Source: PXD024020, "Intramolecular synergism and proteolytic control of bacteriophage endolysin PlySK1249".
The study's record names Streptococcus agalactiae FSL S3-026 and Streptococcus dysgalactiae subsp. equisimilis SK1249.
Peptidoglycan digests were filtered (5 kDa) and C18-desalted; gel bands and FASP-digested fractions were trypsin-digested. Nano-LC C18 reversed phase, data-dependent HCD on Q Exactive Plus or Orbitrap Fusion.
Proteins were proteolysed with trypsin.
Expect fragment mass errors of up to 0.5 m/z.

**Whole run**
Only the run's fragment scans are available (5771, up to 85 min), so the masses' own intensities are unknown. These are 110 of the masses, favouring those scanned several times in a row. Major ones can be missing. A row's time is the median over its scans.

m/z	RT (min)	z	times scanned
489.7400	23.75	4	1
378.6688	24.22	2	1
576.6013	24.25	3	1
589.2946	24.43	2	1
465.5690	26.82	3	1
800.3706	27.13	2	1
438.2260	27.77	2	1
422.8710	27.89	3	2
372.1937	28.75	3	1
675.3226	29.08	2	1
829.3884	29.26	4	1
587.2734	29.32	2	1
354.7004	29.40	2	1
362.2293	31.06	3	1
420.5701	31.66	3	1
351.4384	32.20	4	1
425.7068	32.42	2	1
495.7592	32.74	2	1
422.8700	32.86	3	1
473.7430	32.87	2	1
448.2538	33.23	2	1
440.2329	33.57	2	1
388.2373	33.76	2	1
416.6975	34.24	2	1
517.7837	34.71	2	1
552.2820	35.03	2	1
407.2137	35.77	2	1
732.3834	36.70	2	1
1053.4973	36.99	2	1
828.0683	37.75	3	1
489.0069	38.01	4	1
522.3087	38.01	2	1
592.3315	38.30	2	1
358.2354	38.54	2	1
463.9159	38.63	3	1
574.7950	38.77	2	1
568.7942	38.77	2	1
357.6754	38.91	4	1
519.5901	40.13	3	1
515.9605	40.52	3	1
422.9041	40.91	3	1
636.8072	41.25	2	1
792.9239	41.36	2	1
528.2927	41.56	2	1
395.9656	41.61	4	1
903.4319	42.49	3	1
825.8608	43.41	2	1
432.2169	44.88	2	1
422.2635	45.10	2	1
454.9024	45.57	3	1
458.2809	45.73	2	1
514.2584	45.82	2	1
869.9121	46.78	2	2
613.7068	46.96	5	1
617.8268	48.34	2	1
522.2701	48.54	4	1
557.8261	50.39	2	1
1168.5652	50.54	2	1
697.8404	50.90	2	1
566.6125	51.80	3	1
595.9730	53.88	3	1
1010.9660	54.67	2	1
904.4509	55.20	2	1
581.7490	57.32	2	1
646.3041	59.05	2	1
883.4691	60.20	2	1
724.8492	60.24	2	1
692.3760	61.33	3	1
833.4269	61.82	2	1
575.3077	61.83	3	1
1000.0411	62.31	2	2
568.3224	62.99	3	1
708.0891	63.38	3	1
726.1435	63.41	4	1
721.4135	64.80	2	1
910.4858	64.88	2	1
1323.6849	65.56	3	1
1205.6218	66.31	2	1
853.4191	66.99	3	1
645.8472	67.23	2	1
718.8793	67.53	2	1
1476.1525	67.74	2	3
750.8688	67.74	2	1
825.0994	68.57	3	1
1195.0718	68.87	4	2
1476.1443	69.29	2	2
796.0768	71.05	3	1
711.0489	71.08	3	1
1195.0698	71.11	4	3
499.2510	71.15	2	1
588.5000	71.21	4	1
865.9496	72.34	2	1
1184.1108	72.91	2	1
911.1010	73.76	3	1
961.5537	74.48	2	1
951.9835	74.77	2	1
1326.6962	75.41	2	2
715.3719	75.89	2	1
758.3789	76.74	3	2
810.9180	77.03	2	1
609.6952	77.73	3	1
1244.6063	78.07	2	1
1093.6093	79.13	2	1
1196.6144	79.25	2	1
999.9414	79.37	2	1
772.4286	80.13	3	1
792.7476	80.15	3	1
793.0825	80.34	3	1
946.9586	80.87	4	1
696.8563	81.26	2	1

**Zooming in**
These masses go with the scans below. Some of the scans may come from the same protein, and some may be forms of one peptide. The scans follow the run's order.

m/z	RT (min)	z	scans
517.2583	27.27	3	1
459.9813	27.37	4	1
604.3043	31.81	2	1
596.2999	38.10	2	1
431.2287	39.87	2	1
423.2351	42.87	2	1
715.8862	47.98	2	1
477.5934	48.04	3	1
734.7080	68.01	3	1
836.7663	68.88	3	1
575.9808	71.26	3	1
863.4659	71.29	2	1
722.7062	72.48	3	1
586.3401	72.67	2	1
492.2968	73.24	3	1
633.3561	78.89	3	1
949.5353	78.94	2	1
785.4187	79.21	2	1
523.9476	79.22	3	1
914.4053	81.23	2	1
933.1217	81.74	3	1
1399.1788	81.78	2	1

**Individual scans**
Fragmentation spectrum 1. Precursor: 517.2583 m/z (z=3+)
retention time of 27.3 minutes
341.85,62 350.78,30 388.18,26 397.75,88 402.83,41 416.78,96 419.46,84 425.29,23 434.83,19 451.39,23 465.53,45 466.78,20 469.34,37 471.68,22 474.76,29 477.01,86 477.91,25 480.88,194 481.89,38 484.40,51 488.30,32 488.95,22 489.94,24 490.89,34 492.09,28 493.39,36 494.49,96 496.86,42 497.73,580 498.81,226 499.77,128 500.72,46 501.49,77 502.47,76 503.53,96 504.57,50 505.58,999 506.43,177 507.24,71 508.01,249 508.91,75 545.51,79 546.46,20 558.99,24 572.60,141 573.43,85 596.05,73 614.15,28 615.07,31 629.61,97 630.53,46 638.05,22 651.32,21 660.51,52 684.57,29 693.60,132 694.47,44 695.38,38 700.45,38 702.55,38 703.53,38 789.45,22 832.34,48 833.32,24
Ion assignments: 700.45 -> y6, 419.46 -> y7++ +H, 477.01 -> y8++ +D, 397.75 -> y10+++ +TH, 416.78 -> b7-H2O++, 480.88 -> b8-H2O++, 693.60 -> b12-H2O++, 572.60 -> y5 or b10-H2O++
Likeliest peptide: ETETHDHQALIQK
Probability correct: 0.99
Other possibilities: -
Source protein: Uncharacterized protein (BM110_ORF1232, I7ISN8)

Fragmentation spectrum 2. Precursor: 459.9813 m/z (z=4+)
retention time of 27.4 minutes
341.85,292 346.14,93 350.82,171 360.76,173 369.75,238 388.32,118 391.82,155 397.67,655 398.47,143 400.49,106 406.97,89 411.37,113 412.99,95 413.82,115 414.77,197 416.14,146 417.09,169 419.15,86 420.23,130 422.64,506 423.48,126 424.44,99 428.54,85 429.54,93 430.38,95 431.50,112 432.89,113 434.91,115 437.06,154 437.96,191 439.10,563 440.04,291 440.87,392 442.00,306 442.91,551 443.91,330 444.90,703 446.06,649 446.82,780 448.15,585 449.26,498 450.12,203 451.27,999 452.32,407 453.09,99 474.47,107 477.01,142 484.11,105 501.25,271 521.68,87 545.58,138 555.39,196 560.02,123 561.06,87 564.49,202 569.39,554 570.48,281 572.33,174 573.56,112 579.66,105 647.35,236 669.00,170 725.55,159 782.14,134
Ion assignments: 388.32 -> y3 +IQK, 572.33 -> y5 +AL, 477.01 -> y8++ +DHQ, 545.58 -> y9++ +H, 397.67 -> y10+++ +T, 440.87 -> y11+++ +E, 647.35 -> b5, 569.39 -> b9++, 422.64 -> b10+++ +Q, 669.00 -> b11++ +A, 725.55 -> b12++ +L, 782.14 -> b13++ +I
Likeliest peptide: MRETETHDHQALIQK
Probability correct: 0.99
Other possibilities: -
Source protein: Uncharacterized protein (BM110_ORF1232, I7ISN8)

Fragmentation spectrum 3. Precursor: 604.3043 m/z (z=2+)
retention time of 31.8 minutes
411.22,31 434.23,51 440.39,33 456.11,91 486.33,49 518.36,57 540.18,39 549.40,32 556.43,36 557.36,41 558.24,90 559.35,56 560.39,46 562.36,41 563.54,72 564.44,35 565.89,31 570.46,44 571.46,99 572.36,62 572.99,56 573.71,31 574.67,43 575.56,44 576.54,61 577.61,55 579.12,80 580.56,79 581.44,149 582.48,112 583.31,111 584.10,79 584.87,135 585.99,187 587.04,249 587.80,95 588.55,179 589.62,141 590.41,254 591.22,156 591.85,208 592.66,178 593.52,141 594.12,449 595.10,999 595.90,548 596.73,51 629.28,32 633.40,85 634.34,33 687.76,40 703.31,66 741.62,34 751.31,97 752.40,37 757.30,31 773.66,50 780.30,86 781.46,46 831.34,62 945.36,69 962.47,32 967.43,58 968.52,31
Ion assignments: 434.23 -> y4, 562.36 -> y5 +Q, 633.40 -> y6 +A, 780.30 -> y7 +M(+15.99), 411.22 -> b4-NH3, 558.24 -> b5-NH3, 629.28 -> b6-NH3, 757.30 -> b7-NH3, 595.10 -> prec-H2O++, 634.34 -> y6 isotope, 781.46 -> y7 isotope
Likeliest peptide: QAEVM(+15.99)AQSLSK
Probability correct: 0.99
Other possibilities: -
Source protein: Single-stranded DNA-binding protein (OPT59_10075, A0AB38Y0N7)

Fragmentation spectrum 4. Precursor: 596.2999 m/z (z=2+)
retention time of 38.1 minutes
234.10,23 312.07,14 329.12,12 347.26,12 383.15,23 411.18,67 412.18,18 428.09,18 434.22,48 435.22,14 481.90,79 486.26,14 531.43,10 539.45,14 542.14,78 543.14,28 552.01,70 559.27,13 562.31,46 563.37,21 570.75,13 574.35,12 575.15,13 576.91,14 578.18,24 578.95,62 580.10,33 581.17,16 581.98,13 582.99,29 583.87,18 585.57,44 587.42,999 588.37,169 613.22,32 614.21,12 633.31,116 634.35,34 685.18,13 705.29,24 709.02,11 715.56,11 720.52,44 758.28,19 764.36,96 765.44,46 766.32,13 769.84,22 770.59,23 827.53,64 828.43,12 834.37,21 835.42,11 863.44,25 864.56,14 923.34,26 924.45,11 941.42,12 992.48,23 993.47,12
Relative to scan 3, this peptide measures about 16.01 Da lighter. Shared peaks include scan 3's y4, y5 and y6. Moved by the same mass: scan 3's y7 to 764.36.
Ion assignments: 234.10 -> y2 +SK, 434.22 -> y4 +SL, 562.31 -> y5 +Q, 633.31 -> y6 +A, 764.36 -> y7 +M, 863.44 -> y8 +V, 992.48 -> y9 +E, 411.18 -> b4-NH3, 542.14 -> b5-NH3, 613.22 -> b6-NH3, 587.42 -> prec-H2O++, 412.18 -> b4-NH3 isotope, 435.22 -> y4 isotope, 543.14 -> b5-NH3 isotope, 563.37 -> y5 isotope, 614.21 -> b6-NH3 isotope, 634.35 -> y6 isotope, 765.44 -> y7 isotope, 864.56 -> y8 isotope, 993.47 -> y9 isotope
Likeliest peptide: QAEVMAQSLSK
Probability correct: 0.90
Other possibilities: -
Source protein: Single-stranded DNA-binding protein (OPT59_10075, A0AB38Y0N7)

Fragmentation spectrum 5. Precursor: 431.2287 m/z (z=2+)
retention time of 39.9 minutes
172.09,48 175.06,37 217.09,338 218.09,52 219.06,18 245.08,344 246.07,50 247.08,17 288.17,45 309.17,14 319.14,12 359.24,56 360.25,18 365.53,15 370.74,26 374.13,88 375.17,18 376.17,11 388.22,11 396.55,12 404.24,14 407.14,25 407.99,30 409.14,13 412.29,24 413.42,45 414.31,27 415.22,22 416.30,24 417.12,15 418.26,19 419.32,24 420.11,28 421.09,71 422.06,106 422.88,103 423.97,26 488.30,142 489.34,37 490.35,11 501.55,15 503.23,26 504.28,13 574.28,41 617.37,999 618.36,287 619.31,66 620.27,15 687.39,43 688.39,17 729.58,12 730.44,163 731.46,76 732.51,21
Ion assignments: 175.06 -> y1 +R, 288.17 -> y2 +I, 359.24 -> y3 +A, 488.30 -> y4 +E, 617.37 -> y5 +E, 730.44 -> y6 +L, 245.08 -> b2 +ML, 374.13 -> b3 +E, 503.23 -> b4 +E, 574.28 -> b5 +A, 687.39 -> b6 +I, 217.09 -> a2, 422.06 -> prec-H2O++, 360.25 -> y3 isotope, 375.17 -> b3 isotope, 489.34 -> y4 isotope, 618.36 -> y5 isotope, 688.39 -> b6 isotope, 731.46 -> y6 isotope
Likeliest peptide: MLEEAIR
Probability correct: 0.99
Other possibilities: -
Source protein: Phosphopantetheine adenylyltransferase (coaD, A0A0H1UFV6)

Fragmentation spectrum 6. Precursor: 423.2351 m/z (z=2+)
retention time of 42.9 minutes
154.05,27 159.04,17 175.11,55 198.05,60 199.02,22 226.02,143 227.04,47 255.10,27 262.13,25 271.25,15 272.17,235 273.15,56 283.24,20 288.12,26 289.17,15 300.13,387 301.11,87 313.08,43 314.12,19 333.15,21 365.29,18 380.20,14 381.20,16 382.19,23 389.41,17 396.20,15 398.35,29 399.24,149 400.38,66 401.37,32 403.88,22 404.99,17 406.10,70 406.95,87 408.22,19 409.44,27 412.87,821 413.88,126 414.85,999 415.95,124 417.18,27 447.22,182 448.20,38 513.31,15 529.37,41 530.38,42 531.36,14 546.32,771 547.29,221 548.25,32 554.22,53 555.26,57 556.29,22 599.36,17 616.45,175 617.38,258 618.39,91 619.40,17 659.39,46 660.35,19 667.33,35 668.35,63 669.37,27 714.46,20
Ion assignments: 175.11 -> y1 +R, 262.13 -> y2 +S, 333.15 -> y3 +A, 447.22 -> y4 +N, 546.32 -> y5 +V, 659.39 -> y6 +L, 300.13 -> b2 +WL, 399.24 -> b3 +V, 513.31 -> b4 +N, 529.37 -> y5-NH3, 272.17 -> a2, 448.20 -> y4 isotope, 547.29 -> y5 isotope, 660.35 -> y6 isotope
Likeliest peptide: WLVNASR
Probability correct: 0.99
Other possibilities: -
Source protein: Small ribosomal subunit protein uS7 (rpsG, Q8E3E6)

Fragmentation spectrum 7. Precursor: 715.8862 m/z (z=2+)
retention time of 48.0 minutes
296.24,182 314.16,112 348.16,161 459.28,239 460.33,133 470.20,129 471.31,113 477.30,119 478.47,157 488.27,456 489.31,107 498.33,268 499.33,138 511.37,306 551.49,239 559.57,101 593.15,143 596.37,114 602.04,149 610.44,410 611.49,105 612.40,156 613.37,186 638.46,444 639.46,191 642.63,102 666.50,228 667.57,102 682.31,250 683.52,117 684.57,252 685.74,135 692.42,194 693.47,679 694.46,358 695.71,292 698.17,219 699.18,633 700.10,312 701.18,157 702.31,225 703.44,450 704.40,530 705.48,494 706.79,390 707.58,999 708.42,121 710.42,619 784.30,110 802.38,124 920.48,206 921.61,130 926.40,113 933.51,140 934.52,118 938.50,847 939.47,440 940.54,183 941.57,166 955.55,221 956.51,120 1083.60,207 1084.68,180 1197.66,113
Ion assignments: 348.16 -> y3 +NSK, 511.37 -> y4 +Y, 933.51 -> y8, 498.33 -> b4, 710.42 -> b6 +PD, 920.48 -> b8 +PL, 1083.60 -> b9 +Y, 1197.66 -> b10 +N, 692.42 -> b6-H2O, 470.20 -> a4, 706.79 -> prec-H2O++, 921.61 -> b8 isotope, 1084.68 -> b9 isotope
Likeliest peptide: REVLPDPLYNSK
Probability correct: 0.99
Other possibilities: -
Source protein: Small ribosomal subunit protein uS7 (rpsG, Q8E3E6)

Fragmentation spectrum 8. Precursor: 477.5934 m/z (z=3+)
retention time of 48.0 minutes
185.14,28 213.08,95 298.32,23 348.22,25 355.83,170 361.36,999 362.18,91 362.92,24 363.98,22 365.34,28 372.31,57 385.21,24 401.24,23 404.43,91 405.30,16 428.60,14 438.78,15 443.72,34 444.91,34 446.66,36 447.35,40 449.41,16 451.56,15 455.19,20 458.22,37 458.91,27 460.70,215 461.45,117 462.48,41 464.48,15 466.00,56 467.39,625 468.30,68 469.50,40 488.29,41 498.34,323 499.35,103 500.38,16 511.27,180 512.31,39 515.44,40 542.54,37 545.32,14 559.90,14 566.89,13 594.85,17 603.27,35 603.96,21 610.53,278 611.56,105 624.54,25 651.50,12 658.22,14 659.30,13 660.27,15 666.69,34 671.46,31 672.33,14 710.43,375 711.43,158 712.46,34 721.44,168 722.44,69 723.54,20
The same neutral mass as scan 7, in a different charge state and at about the same time. Shared peaks include scan 7's b4, b6, y3 and y4.
Ion assignments: 348.22 -> y3 +NSK, 511.27 -> y4 +Y, 721.44 -> y6 +PL, 361.36 -> y6++, 467.39 -> y8++ +PD, 385.21 -> b3 +REV, 498.34 -> b4 +L, 710.43 -> b6 +PD, 355.83 -> b6++, 404.43 -> b7++ +P, 460.70 -> b8++ +L, 542.54 -> b9++ +Y, 499.35 -> b4 isotope, 512.31 -> y4 isotope, 711.43 -> b6 isotope, 722.44 -> y6 isotope
Likeliest peptide: REVLPDPLYNSK
Probability correct: 0.99
Other possibilities: -
Source protein: Small ribosomal subunit protein uS7 (rpsG, Q8E3E6)

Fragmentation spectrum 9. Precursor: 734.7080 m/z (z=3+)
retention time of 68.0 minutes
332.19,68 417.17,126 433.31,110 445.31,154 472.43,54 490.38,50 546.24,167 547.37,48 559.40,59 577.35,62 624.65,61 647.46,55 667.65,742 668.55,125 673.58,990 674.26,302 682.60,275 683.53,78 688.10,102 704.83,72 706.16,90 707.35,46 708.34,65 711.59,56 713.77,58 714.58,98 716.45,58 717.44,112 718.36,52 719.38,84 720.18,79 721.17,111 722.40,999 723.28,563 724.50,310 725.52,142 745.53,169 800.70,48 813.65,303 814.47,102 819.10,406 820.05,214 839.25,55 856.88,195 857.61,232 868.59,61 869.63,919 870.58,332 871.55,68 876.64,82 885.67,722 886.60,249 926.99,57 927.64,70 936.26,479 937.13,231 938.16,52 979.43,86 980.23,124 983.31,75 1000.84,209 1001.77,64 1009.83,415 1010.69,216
Ion assignments: 417.17 -> y3 +IER, 682.60 -> y12++, 813.65 -> y14++ +FD, 856.88 -> y15++ +S, 885.67 -> y16++ +G, 1009.83 -> y18++ +FT, 332.19 -> b3 +ALF, 433.31 -> b4 +T, 490.38 -> b5 +G, 577.35 -> b6 +S, 839.25 -> b8 +FD, 876.64 -> y16-H2O++, 673.58 -> y18+++ or y12-H2O++, 936.26 -> y17++ or b9
Likeliest peptide: ALFTGSFDPVTNGHLDIIER
Probability correct: 0.90
Other possibilities: -
Source protein: Phosphopantetheine adenylyltransferase (coaD, A0A0H1UFV6)

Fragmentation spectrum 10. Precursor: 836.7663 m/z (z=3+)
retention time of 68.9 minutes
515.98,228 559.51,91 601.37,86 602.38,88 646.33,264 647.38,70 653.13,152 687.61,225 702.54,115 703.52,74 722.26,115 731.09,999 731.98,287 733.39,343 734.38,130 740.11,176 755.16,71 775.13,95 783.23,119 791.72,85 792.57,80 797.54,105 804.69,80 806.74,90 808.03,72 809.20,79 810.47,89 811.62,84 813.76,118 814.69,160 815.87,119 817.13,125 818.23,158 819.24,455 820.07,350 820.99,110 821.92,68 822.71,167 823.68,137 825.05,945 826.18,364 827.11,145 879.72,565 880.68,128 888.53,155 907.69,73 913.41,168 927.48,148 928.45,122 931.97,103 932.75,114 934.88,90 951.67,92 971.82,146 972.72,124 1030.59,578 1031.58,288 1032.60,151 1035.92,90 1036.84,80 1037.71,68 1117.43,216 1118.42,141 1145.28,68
Ion assignments: 646.33 -> y6, 733.39 -> y7 +S, 1030.59 -> y10 +PSL, 927.48 -> b9, 740.11 -> b14++, 888.53 -> b17++ +PSL, 931.97 -> b18++ +S, 731.09 -> b14-H2O++, 879.72 -> b17-H2O++, 647.38 -> y6 isotope, 734.38 -> y7 isotope, 1031.58 -> y10 isotope
Likeliest peptide: QLADGIETVYLSTSPSLSPISSSR
Probability correct: 0.90
Other possibilities: -
Source protein: Phosphopantetheine adenylyltransferase (coaD, A0A0H1UFV6)

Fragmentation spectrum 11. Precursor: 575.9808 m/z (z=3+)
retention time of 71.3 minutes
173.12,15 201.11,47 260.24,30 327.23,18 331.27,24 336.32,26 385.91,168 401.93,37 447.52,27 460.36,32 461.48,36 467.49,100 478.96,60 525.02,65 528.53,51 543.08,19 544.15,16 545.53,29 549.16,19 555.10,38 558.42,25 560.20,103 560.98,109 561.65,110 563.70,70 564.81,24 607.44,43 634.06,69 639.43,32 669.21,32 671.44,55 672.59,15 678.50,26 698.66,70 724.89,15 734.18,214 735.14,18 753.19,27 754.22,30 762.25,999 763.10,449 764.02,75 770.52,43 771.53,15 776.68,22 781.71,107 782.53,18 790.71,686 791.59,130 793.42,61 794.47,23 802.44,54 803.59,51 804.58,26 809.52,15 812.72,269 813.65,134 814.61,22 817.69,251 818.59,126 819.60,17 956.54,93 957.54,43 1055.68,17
Ion assignments: 260.24 -> y2 +IK, 331.27 -> y3 +A, 460.36 -> y4 +E, 607.44 -> y5 +F, 678.50 -> y6 +A, 793.42 -> y7 +D, 956.54 -> y8 +Y, 478.96 -> y8++, 528.53 -> y9++ +V, 558.42 -> b6, 671.44 -> b7 +I, 336.32 -> b7++, 770.52 -> b8 +V, 385.91 -> b8++, 467.49 -> b9++ +Y, 525.02 -> b10++ +D, 560.20 -> b11++ +A, 634.06 -> b12++ +F, 734.18 -> b14++ +EA, 790.71 -> b15++ +I, 781.71 -> b15-H2O++, 672.59 -> b7 isotope, 771.53 -> b8 isotope, 794.47 -> y7 isotope, 957.54 -> y8 isotope
Likeliest peptide: RGTAATIVYDAFEAIK
Probability correct: 0.99
Other possibilities: -
Source protein: Small ribosomal subunit protein uS7 (rpsG, Q8E3E6)

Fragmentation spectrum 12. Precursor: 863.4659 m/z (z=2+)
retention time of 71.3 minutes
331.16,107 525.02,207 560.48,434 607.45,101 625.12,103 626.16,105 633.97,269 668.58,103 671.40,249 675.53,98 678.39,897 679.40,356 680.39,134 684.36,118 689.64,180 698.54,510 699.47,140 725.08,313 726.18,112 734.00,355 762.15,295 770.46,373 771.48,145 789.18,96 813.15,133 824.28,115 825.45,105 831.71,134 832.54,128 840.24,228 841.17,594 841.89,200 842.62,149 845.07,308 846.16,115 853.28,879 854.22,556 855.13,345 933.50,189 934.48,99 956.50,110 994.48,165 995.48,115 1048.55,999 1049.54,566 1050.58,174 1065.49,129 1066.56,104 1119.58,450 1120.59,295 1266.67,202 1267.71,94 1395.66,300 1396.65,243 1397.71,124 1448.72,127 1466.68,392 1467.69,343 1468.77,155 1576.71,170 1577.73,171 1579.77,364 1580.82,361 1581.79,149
Same neutral mass as scan 11, in a different charge state and at about the same time. Recurring here: that scan's b10++, b11++, b12++, b14++, y3, y5, y6 and y8.
Ion assignments: 331.16 -> y3 +AIK, 607.45 -> y5 +FE, 678.39 -> y6 +A, 956.50 -> y8 +YD, 671.40 -> b7, 770.46 -> b8 +V, 933.50 -> b9 +Y, 1048.55 -> b10 +D, 525.02 -> b10++, 1119.58 -> b11 +A, 560.48 -> b11++, 1266.67 -> b12 +F, 633.97 -> b12++, 1395.66 -> b13 +E, 698.54 -> b13++, 1466.68 -> b14 +A, 734.00 -> b14++, 1579.77 -> b15 +I, 1448.72 -> b14-H2O, 679.40 -> y6 isotope, 771.48 -> b8 isotope, 934.48 -> b9 isotope, 1049.54 -> b10 isotope, 1120.59 -> b11 isotope, 1267.71 -> b12 isotope, 1396.65 -> b13 isotope, 1467.69 -> b14 isotope, 1580.82 -> b15 isotope
Likeliest peptide: RGTAATIVYDAFEAIK
Probability correct: 0.99
Other possibilities: -
Source protein: Small ribosomal subunit protein uS7 (rpsG, Q8E3E6)

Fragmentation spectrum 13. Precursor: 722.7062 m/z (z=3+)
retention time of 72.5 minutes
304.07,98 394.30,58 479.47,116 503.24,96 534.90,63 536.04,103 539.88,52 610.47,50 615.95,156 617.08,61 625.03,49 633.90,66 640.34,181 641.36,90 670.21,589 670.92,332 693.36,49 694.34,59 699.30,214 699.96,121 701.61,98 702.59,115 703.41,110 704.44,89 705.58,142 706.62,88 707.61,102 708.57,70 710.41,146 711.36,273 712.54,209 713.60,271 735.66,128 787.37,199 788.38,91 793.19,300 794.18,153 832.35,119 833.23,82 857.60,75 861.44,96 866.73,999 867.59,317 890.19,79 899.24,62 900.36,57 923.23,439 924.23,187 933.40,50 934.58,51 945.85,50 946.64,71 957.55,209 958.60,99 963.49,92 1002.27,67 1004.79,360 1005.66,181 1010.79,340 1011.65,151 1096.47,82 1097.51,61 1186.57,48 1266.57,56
Ion assignments: 503.24 -> y4, 640.34 -> y5 +H, 787.37 -> y6 +F, 394.30 -> y6++, 957.55 -> y8 +GL, 479.47 -> y8++, 536.04 -> y9++ +I, 735.66 -> y12++ +HVY, 793.19 -> y13++ +D, 866.73 -> y14++ +F, 923.23 -> y15++ +L, 615.95 -> y15+++, 1004.79 -> y16++ +Y, 670.21 -> y16+++, 699.30 -> y17+++ +S, 933.40 -> b8, 1096.47 -> b9 +Y, 1266.57 -> b11 +IG, 633.90 -> b11++, 832.35 -> b14++ +LFH, 945.85 -> b16++ +NL, 1010.79 -> b17++ +E, 857.60 -> y14-H2O++, 304.07 -> b3-H2O, 539.88 -> b9-H2O++, 641.36 -> y5 isotope, 788.38 -> y6 isotope, 958.60 -> y8 isotope, 1097.51 -> b9 isotope
Likeliest peptide: ASYLFDHVYIGLFHNLEK
Probability correct: 0.99
Other possibilities: -
Source protein: Phosphopantetheine adenylyltransferase (coaD, A0A0H1UFV6)

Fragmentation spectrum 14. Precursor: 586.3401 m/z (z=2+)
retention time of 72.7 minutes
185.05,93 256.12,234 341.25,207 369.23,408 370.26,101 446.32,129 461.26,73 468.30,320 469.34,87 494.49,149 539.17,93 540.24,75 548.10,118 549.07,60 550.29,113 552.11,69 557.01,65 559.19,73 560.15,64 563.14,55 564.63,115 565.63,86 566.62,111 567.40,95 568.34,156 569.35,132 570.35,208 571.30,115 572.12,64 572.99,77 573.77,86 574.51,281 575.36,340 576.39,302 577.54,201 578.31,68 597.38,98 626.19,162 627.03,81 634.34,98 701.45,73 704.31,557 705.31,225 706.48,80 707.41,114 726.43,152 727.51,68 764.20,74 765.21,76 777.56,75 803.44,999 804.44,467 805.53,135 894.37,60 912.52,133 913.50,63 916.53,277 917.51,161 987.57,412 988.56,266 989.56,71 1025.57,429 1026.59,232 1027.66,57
Ion assignments: 446.32 -> y3 +WIK, 575.36 -> y4 +E, 704.31 -> y5 +E, 803.44 -> y6 +V, 916.53 -> y7 +I, 987.57 -> y8 +A, 494.49 -> y8++, 185.05 -> b2 +AL, 256.12 -> b3 +A, 369.23 -> b4 +I, 468.30 -> b5 +V, 597.38 -> b6 +E, 726.43 -> b7 +E, 912.52 -> b8 +W, 1025.57 -> b9 +I, 894.37 -> b8-H2O, 341.25 -> a4, 370.26 -> b4 isotope, 469.34 -> b5 isotope, 705.31 -> y5 isotope, 727.51 -> b7 isotope, 804.44 -> y6 isotope, 913.50 -> b8 isotope, 917.51 -> y7 isotope, 988.56 -> y8 isotope, 1026.59 -> b9 isotope
Likeliest peptide: ALAIVEEWIK
Probability correct: 0.99
Other possibilities: -
Source protein: Uncharacterized protein (BM110_ORF1232, I7ISN8)

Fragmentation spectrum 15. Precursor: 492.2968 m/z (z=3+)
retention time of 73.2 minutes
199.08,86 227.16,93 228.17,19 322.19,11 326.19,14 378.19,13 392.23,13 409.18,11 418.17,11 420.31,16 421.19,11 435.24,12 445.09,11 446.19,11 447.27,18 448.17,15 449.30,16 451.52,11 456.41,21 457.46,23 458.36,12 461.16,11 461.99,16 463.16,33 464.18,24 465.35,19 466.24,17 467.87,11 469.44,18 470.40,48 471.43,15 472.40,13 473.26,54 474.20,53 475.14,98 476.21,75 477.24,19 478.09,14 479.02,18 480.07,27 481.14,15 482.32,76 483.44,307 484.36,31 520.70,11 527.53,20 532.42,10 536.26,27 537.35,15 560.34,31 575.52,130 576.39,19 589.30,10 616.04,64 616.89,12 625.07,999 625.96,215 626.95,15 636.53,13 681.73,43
Ion assignments: 536.26 -> y4, 475.14 -> y7++ +HYL, 575.52 -> y9++ +SI, 625.07 -> y10++ +V, 681.73 -> y11++ +L, 227.16 -> b2 +LL, 470.40 -> b8++, 199.08 -> a2
Likeliest peptide: LLVSIHYLTLFR
Probability correct: 0.90
Other possibilities: -
Source protein: Uncharacterized protein (BM110_ORF1232, I7ISN8)

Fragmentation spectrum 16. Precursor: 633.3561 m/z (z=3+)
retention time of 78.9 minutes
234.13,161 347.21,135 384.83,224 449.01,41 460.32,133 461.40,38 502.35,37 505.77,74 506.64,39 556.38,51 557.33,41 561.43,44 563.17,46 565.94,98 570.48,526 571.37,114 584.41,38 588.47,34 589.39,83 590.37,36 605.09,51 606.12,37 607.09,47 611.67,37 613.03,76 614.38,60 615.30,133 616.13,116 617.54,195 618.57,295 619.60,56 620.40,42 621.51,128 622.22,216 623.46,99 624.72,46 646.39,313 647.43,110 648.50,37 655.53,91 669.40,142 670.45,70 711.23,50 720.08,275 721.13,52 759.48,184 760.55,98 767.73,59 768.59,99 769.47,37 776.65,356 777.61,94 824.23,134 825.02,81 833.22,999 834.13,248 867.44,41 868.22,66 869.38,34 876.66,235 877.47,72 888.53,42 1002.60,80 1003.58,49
Ion assignments: 234.13 -> y2 +SK, 347.21 -> y3 +L, 460.32 -> y4 +I, 589.39 -> y5 +E, 646.39 -> y6 +G, 759.48 -> y7 +L, 888.53 -> y8 +E, 1002.60 -> y9 +N, 565.94 -> y10++ +Q, 615.30 -> y11++ +V, 556.38 -> b5, 669.40 -> b6 +I, 768.59 -> b7 +V, 384.83 -> b7++, 449.01 -> b8++ +Q, 505.77 -> b9++ +N, 570.48 -> b10++ +E, 655.53 -> b12++ +LG, 720.08 -> b13++ +E, 776.65 -> b14++ +I, 833.22 -> b15++ +L, 876.66 -> b16++ +S, 461.40 -> y4 isotope, 590.37 -> y5 isotope, 647.43 -> y6 isotope, 670.45 -> b6 isotope, 760.55 -> y7 isotope, 769.47 -> b7 isotope, 1003.58 -> y9 isotope
Likeliest peptide: HFSIAIVQNELGEILSK
Probability correct: 0.90
Other possibilities: -
Source protein: Uncharacterized protein (BM110_ORF1232, I7ISN8)

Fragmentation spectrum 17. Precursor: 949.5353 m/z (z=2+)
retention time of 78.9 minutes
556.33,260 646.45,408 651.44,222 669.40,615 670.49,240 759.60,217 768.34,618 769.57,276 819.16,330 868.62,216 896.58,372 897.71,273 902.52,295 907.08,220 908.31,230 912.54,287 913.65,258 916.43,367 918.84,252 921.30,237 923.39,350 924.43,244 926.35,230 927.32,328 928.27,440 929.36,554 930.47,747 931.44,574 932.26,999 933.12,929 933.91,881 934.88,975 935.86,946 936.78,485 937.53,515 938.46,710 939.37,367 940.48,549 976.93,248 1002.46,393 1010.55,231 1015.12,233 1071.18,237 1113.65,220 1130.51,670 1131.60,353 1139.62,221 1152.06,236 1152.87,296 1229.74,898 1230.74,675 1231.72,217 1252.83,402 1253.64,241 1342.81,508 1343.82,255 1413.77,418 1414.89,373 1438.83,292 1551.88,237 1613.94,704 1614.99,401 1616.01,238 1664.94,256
Same neutral mass as scan 16, at another charge and at about the same time. The peaks in common include scan 16's b5, b6, b7, y6, y7 and y9.
Ion assignments: 646.45 -> y6, 759.60 -> y7 +L, 1002.46 -> y9 +NE, 1130.51 -> y10 +Q, 1229.74 -> y11 +V, 1342.81 -> y12 +I, 1413.77 -> y13 +A, 1613.94 -> y15 +SI, 556.33 -> b5, 669.40 -> b6 +I, 768.34 -> b7 +V, 896.58 -> b8 +Q, 1010.55 -> b9 +N, 1139.62 -> b10 +E, 1252.83 -> b11 +L, 1438.83 -> b13 +GE, 1551.88 -> b14 +I, 1664.94 -> b15 +L, 1113.65 -> y10-NH3, 651.44 -> b6-H2O, 940.48 -> prec-H2O++, 670.49 -> b6 isotope, 897.71 -> b8 isotope, 1131.60 -> y10 isotope, 1230.74 -> y11 isotope, 1253.64 -> b11 isotope, 1343.82 -> y12 isotope, 1414.89 -> y13 isotope, 1614.99 -> y15 isotope
Likeliest peptide: HFSIAIVQNELGEILSK
Probability correct: 0.90
Other possibilities: -
Source protein: Uncharacterized protein (BM110_ORF1232, I7ISN8)

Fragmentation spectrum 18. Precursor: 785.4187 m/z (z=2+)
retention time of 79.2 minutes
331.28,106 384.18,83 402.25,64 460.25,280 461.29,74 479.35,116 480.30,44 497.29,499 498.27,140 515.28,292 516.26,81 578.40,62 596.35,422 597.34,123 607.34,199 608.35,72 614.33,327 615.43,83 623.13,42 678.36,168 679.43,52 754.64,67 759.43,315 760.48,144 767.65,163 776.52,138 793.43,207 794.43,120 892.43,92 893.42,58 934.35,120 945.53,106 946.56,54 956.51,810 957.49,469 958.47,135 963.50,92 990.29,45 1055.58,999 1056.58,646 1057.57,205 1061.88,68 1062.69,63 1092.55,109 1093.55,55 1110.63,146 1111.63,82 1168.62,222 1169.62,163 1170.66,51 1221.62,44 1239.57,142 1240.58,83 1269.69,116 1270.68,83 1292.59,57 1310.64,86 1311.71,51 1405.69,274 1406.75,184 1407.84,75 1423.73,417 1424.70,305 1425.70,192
Relative to scan 12, this peptide measures about 156.09 Da lighter. The peaks in common include scan 12's y3, y5, y6 and y8. Moved by the same mass: scan 12's b7 to 515.28 (b6 here), b8 to 614.33 (b7 here), b10 to 892.43 (b9 here), b11 to 963.50 (b10 here), b12 to 1110.63 (b11 here).
Ion assignments: 331.28 -> y3 +AIK, 460.25 -> y4 +E, 607.34 -> y5 +F, 678.36 -> y6 +A, 793.43 -> y7 +D, 956.51 -> y8 +Y, 1055.58 -> y9 +V, 1168.62 -> y10 +I, 1269.69 -> y11 +T, 402.25 -> b5, 515.28 -> b6 +I, 614.33 -> b7 +V, 892.43 -> b9 +YD, 963.50 -> b10 +A, 1110.63 -> b11 +F, 1239.57 -> b12 +E, 1310.64 -> b13 +A, 1423.73 -> b14 +I, 384.18 -> b5-H2O, 497.29 -> b6-H2O, 596.35 -> b7-H2O, 759.43 -> b8-H2O, 945.53 -> b10-H2O, 1092.55 -> b11-H2O, 1221.62 -> b12-H2O, 1292.59 -> b13-H2O, 1405.69 -> b14-H2O, 776.52 -> prec-H2O++, 461.29 -> y4 isotope, 498.27 -> b6-H2O isotope, 516.26 -> b6 isotope, 597.34 -> b7-H2O isotope, 608.35 -> y5 isotope, 615.43 -> b7 isotope, 679.43 -> y6 isotope, 760.48 -> b8-H2O isotope, 794.43 -> y7 isotope, 893.42 -> b9 isotope, 946.56 -> b10-H2O isotope, 957.49 -> y8 isotope, 1056.58 -> y9 isotope, 1111.63 -> b11 isotope, 1169.62 -> y10 isotope, 1240.58 -> b12 isotope, 1270.68 -> y11 isotope, 1311.71 -> b13 isotope, 1406.75 -> b14-H2O isotope, 1424.70 -> b14 isotope
Likeliest peptide: GTAATIVYDAFEAIK
Probability correct: 0.90
Other possibilities: -
Source protein: Small ribosomal subunit protein uS7 (rpsG, Q8E3E6)

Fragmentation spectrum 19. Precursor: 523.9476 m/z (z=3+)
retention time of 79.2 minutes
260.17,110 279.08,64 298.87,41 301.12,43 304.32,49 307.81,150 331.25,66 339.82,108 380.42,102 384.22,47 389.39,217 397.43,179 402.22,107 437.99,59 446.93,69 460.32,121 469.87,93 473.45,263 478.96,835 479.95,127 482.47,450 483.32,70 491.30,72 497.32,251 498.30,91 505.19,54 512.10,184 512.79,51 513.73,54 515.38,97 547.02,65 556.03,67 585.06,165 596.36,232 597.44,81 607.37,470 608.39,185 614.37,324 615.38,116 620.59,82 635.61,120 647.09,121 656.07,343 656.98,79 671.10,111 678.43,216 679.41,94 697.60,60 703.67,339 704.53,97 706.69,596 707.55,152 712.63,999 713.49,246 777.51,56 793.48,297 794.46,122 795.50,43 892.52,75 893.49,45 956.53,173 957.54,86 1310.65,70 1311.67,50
Same neutral mass as scan 18, in a different charge state and at about the same time. The peaks in common include that scan's b9, b13, y3, y4, y5, y6, y7 and y8.
Ion assignments: 260.17 -> y2 +IK, 331.25 -> y3 +A, 460.32 -> y4 +E, 607.37 -> y5 +F, 304.32 -> y5++, 678.43 -> y6 +A, 339.82 -> y6++, 793.48 -> y7 +D, 397.43 -> y7++, 956.53 -> y8 +Y, 478.96 -> y8++, 585.06 -> y10++ +IV, 635.61 -> y11++ +T, 671.10 -> y12++ +A, 706.69 -> y13++ +A, 301.12 -> b4, 402.22 -> b5 +T, 515.38 -> b6 +I, 614.37 -> b7 +V, 307.81 -> b7++, 777.51 -> b8 +Y, 389.39 -> b8++, 892.52 -> b9 +D, 446.93 -> b9++, 482.47 -> b10++ +A, 556.03 -> b11++ +F, 620.59 -> b12++ +E, 1310.65 -> b13 +A, 656.07 -> b13++, 712.63 -> b14++ +I, 469.87 -> y8-H2O++, 697.60 -> y13-H2O++, 384.22 -> b5-H2O, 497.32 -> b6-H2O, 596.36 -> b7-H2O, 298.87 -> b7-H2O++, 380.42 -> b8-H2O++, 437.99 -> b9-H2O++, 473.45 -> b10-H2O++, 547.02 -> b11-H2O++, 647.09 -> b13-H2O++, 703.67 -> b14-H2O++, 498.30 -> b6-H2O isotope, 597.44 -> b7-H2O isotope, 608.39 -> y5 isotope, 615.38 -> b7 isotope, 679.41 -> y6 isotope, 794.46 -> y7 isotope, 893.49 -> b9 isotope, 957.54 -> y8 isotope, 1311.67 -> b13 isotope
Likeliest peptide: GTAATIVYDAFEAIK
Probability correct: 0.99
Other possibilities: -
Source protein: Small ribosomal subunit protein uS7 (rpsG, Q8E3E6)

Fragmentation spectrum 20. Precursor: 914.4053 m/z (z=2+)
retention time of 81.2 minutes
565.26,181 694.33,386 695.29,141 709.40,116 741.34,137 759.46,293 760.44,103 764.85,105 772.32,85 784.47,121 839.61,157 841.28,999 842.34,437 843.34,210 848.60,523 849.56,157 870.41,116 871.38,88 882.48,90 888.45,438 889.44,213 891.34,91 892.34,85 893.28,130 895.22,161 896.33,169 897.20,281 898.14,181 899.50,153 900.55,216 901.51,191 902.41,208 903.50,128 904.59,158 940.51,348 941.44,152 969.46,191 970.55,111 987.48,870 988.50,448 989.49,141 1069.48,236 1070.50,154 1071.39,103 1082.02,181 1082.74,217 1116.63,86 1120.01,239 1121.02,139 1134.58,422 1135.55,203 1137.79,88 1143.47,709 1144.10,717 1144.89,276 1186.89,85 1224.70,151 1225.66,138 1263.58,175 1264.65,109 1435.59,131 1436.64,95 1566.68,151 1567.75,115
Ion assignments: 565.26 -> y5, 694.33 -> y6 +E, 841.28 -> y7 +F, 940.51 -> y8 +V, 1069.48 -> y9 +E, 759.46 -> b8, 888.45 -> b9 +E, 987.48 -> b10 +V, 1134.58 -> b11 +F, 1263.58 -> b12 +E, 1435.59 -> b14 +TA, 1566.68 -> b15 +M, 741.34 -> b8-H2O, 870.41 -> b9-H2O, 969.46 -> b10-H2O, 1116.63 -> b11-H2O, 695.29 -> y6 isotope, 760.44 -> b8 isotope, 842.34 -> y7 isotope, 889.44 -> b9 isotope, 941.44 -> y8 isotope, 970.55 -> b10-H2O isotope, 988.50 -> b10 isotope, 1070.50 -> y9 isotope, 1135.55 -> b11 isotope, 1264.65 -> b12 isotope, 1436.64 -> b14 isotope, 1567.75 -> b15 isotope
Likeliest peptide: EATGTDALEVFETAMEN
Probability correct: 0.90
Other possibilities: -
Source protein: Small ribosomal subunit protein uS7 (rpsG, Q8E3E6)

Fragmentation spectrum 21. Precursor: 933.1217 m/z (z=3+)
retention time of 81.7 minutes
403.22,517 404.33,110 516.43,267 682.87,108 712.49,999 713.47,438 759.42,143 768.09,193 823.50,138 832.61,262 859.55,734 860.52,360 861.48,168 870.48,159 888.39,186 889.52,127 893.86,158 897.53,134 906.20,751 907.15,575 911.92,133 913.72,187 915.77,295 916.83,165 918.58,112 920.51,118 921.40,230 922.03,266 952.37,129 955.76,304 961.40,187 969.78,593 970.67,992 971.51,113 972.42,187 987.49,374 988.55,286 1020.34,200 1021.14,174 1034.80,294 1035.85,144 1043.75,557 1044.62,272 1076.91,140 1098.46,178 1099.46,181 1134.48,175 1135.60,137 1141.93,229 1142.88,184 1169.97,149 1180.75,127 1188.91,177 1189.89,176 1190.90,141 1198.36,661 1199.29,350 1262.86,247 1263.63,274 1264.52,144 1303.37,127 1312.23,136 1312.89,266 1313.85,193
Relative to scan 20, this peptide measures about 969.55 Da heavier. Shared peaks include scan 20's b8, b9, b10, b11 and b12.
Ion assignments: 403.22 -> y3 +EVR, 516.43 -> y4 +L, 712.49 -> y6 +PV, 859.55 -> y7 +M(+15.99), 768.09 -> y13++, 832.61 -> y14++ +E, 906.20 -> y15++ +F, 955.76 -> y16++ +V, 1020.34 -> y17++ +E, 1076.91 -> y18++ +L, 759.42 -> b8, 888.39 -> b9 +E, 987.49 -> b10 +V, 1134.48 -> b11 +F, 1263.63 -> b12 +E, 682.87 -> b13++ +T, 913.72 -> b17++, 969.78 -> b18++ +I, 1043.75 -> b19++ +M(+15.99), 1198.36 -> b22++ +PVL, 1262.86 -> b23++ +E, 1312.23 -> b24++ +V, 870.48 -> b9-H2O, 1303.37 -> b24-H2O++, 404.33 -> y3 isotope, 713.47 -> y6 isotope, 860.52 -> y7 isotope, 889.52 -> b9 isotope, 988.55 -> b10 isotope, 1135.60 -> b11 isotope, 1264.52 -> b12 isotope
Likeliest peptide: EATGTDALEVFETAM(+15.99)ENIM(+15.99)PVLEVR
Probability correct: 0.90
Other possibilities: -
Source protein: Small ribosomal subunit protein uS7 (rpsG, Q8E3E6)

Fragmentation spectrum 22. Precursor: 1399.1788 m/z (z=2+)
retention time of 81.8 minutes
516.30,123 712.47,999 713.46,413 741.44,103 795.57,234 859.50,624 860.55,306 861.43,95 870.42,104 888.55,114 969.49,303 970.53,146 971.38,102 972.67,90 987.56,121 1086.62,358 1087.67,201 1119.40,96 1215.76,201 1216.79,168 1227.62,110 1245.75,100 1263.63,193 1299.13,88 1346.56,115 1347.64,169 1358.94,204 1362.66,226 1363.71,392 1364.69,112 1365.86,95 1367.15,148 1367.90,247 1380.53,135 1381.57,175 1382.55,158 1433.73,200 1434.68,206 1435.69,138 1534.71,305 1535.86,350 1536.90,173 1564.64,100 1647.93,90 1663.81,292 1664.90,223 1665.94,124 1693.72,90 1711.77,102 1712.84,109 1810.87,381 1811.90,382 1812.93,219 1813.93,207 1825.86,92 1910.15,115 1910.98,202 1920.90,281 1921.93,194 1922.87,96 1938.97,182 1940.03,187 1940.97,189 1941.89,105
Same neutral mass as scan 21, at another charge and at about the same time. Recurring here: scan 21's b9, b10, b12, y4, y6 and y7.
Ion assignments: 516.30 -> y4, 712.47 -> y6 +PV, 859.50 -> y7 +M(+15.99), 972.67 -> y8 +I, 1086.62 -> y9 +N, 1215.76 -> y10 +E, 1362.66 -> y11 +M(+15.99), 1433.73 -> y12 +A, 1534.71 -> y13 +T, 1663.81 -> y14 +E, 1810.87 -> y15 +F, 1299.13 -> y23++, 888.55 -> b9, 987.56 -> b10 +V, 1263.63 -> b12 +FE, 1435.69 -> b14 +TA, 1711.77 -> b16 +M(+15.99)E, 1825.86 -> b17 +N, 1938.97 -> b18 +I, 741.44 -> b8-H2O, 870.42 -> b9-H2O, 969.49 -> b10-H2O, 1346.56 -> b13-H2O, 1564.64 -> b15-H2O, 1693.72 -> b16-H2O, 1920.90 -> b18-H2O, 713.46 -> y6 isotope, 860.55 -> y7 isotope, 970.53 -> b10-H2O isotope, 1087.67 -> y9 isotope, 1216.79 -> y10 isotope, 1434.68 -> y12 isotope, 1535.86 -> y13 isotope, 1664.90 -> y14 isotope, 1712.84 -> b16 isotope, 1811.90 -> y15 isotope, 1921.93 -> b18-H2O isotope, 1940.03 -> b18 isotope
Likeliest peptide: EATGTDALEVFETAM(+15.99)ENIM(+15.99)PVLEVR
Probability correct: 0.90
Other possibilities: -
Source protein: Small ribosomal subunit protein uS7 (rpsG, Q8E3E6)

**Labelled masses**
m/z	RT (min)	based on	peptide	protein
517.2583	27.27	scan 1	ETETHDHQALIQK	Uncharacterized protein (I7ISN8)
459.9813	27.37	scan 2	MRETETHDHQALIQK	Uncharacterized protein (I7ISN8)
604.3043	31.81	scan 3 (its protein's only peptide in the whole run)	QAEVM(+15.99)AQSLSK	Single-stranded DNA-binding protein (A0AB38Y0N7) (rests on one peptide)
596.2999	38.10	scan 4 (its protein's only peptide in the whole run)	QAEVMAQSLSK	Single-stranded DNA-binding protein (A0AB38Y0N7) (rests on one peptide)
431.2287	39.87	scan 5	MLEEAIR	coaD
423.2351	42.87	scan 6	WLVNASR	rpsG
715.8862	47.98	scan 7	REVLPDPLYNSK	rpsG
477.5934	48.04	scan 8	REVLPDPLYNSK	rpsG
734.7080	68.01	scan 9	ALFTGSFDPVTNGHLDIIER	coaD
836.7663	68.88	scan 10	QLADGIETVYLSTSPSLSPISSSR	coaD
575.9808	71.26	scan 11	RGTAATIVYDAFEAIK	rpsG
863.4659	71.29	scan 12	RGTAATIVYDAFEAIK	rpsG
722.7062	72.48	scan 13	ASYLFDHVYIGLFHNLEK	coaD
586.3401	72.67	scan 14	ALAIVEEWIK	Uncharacterized protein (I7ISN8)
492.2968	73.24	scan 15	LLVSIHYLTLFR	Uncharacterized protein (I7ISN8)
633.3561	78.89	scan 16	HFSIAIVQNELGEILSK	Uncharacterized protein (I7ISN8)
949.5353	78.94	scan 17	HFSIAIVQNELGEILSK	Uncharacterized protein (I7ISN8)
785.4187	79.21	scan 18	GTAATIVYDAFEAIK	rpsG
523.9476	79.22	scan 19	GTAATIVYDAFEAIK	rpsG
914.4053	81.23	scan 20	EATGTDALEVFETAMEN	rpsG
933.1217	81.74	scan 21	EATGTDALEVFETAM(+15.99)ENIM(+15.99)PVLEVR	rpsG
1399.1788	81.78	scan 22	EATGTDALEVFETAM(+15.99)ENIM(+15.99)PVLEVR	rpsG

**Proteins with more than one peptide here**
- Scans 1, 2, 14, 15, 16 and 17: 5 peptides of Uncharacterized protein (BM110_ORF1232, I7ISN8). These scans cover residues 1-27, 43-59 and 87-96 of its 161 residues.
- Scans 5, 9, 10 and 13: 4 peptides of Phosphopantetheine adenylyltransferase (coaD, A0A0H1UFV6). These scans cover residues 5-42, 54-60 and 109-132 of its 161 residues.
- Scans 6, 7, 8, 11, 12, 18, 19, 20, 21 and 22: 6 peptides of Small ribosomal subunit protein uS7 (rpsG, Q8E3E6). These scans cover residues 10-21, 36-76 and 103-109 of its 156 residues.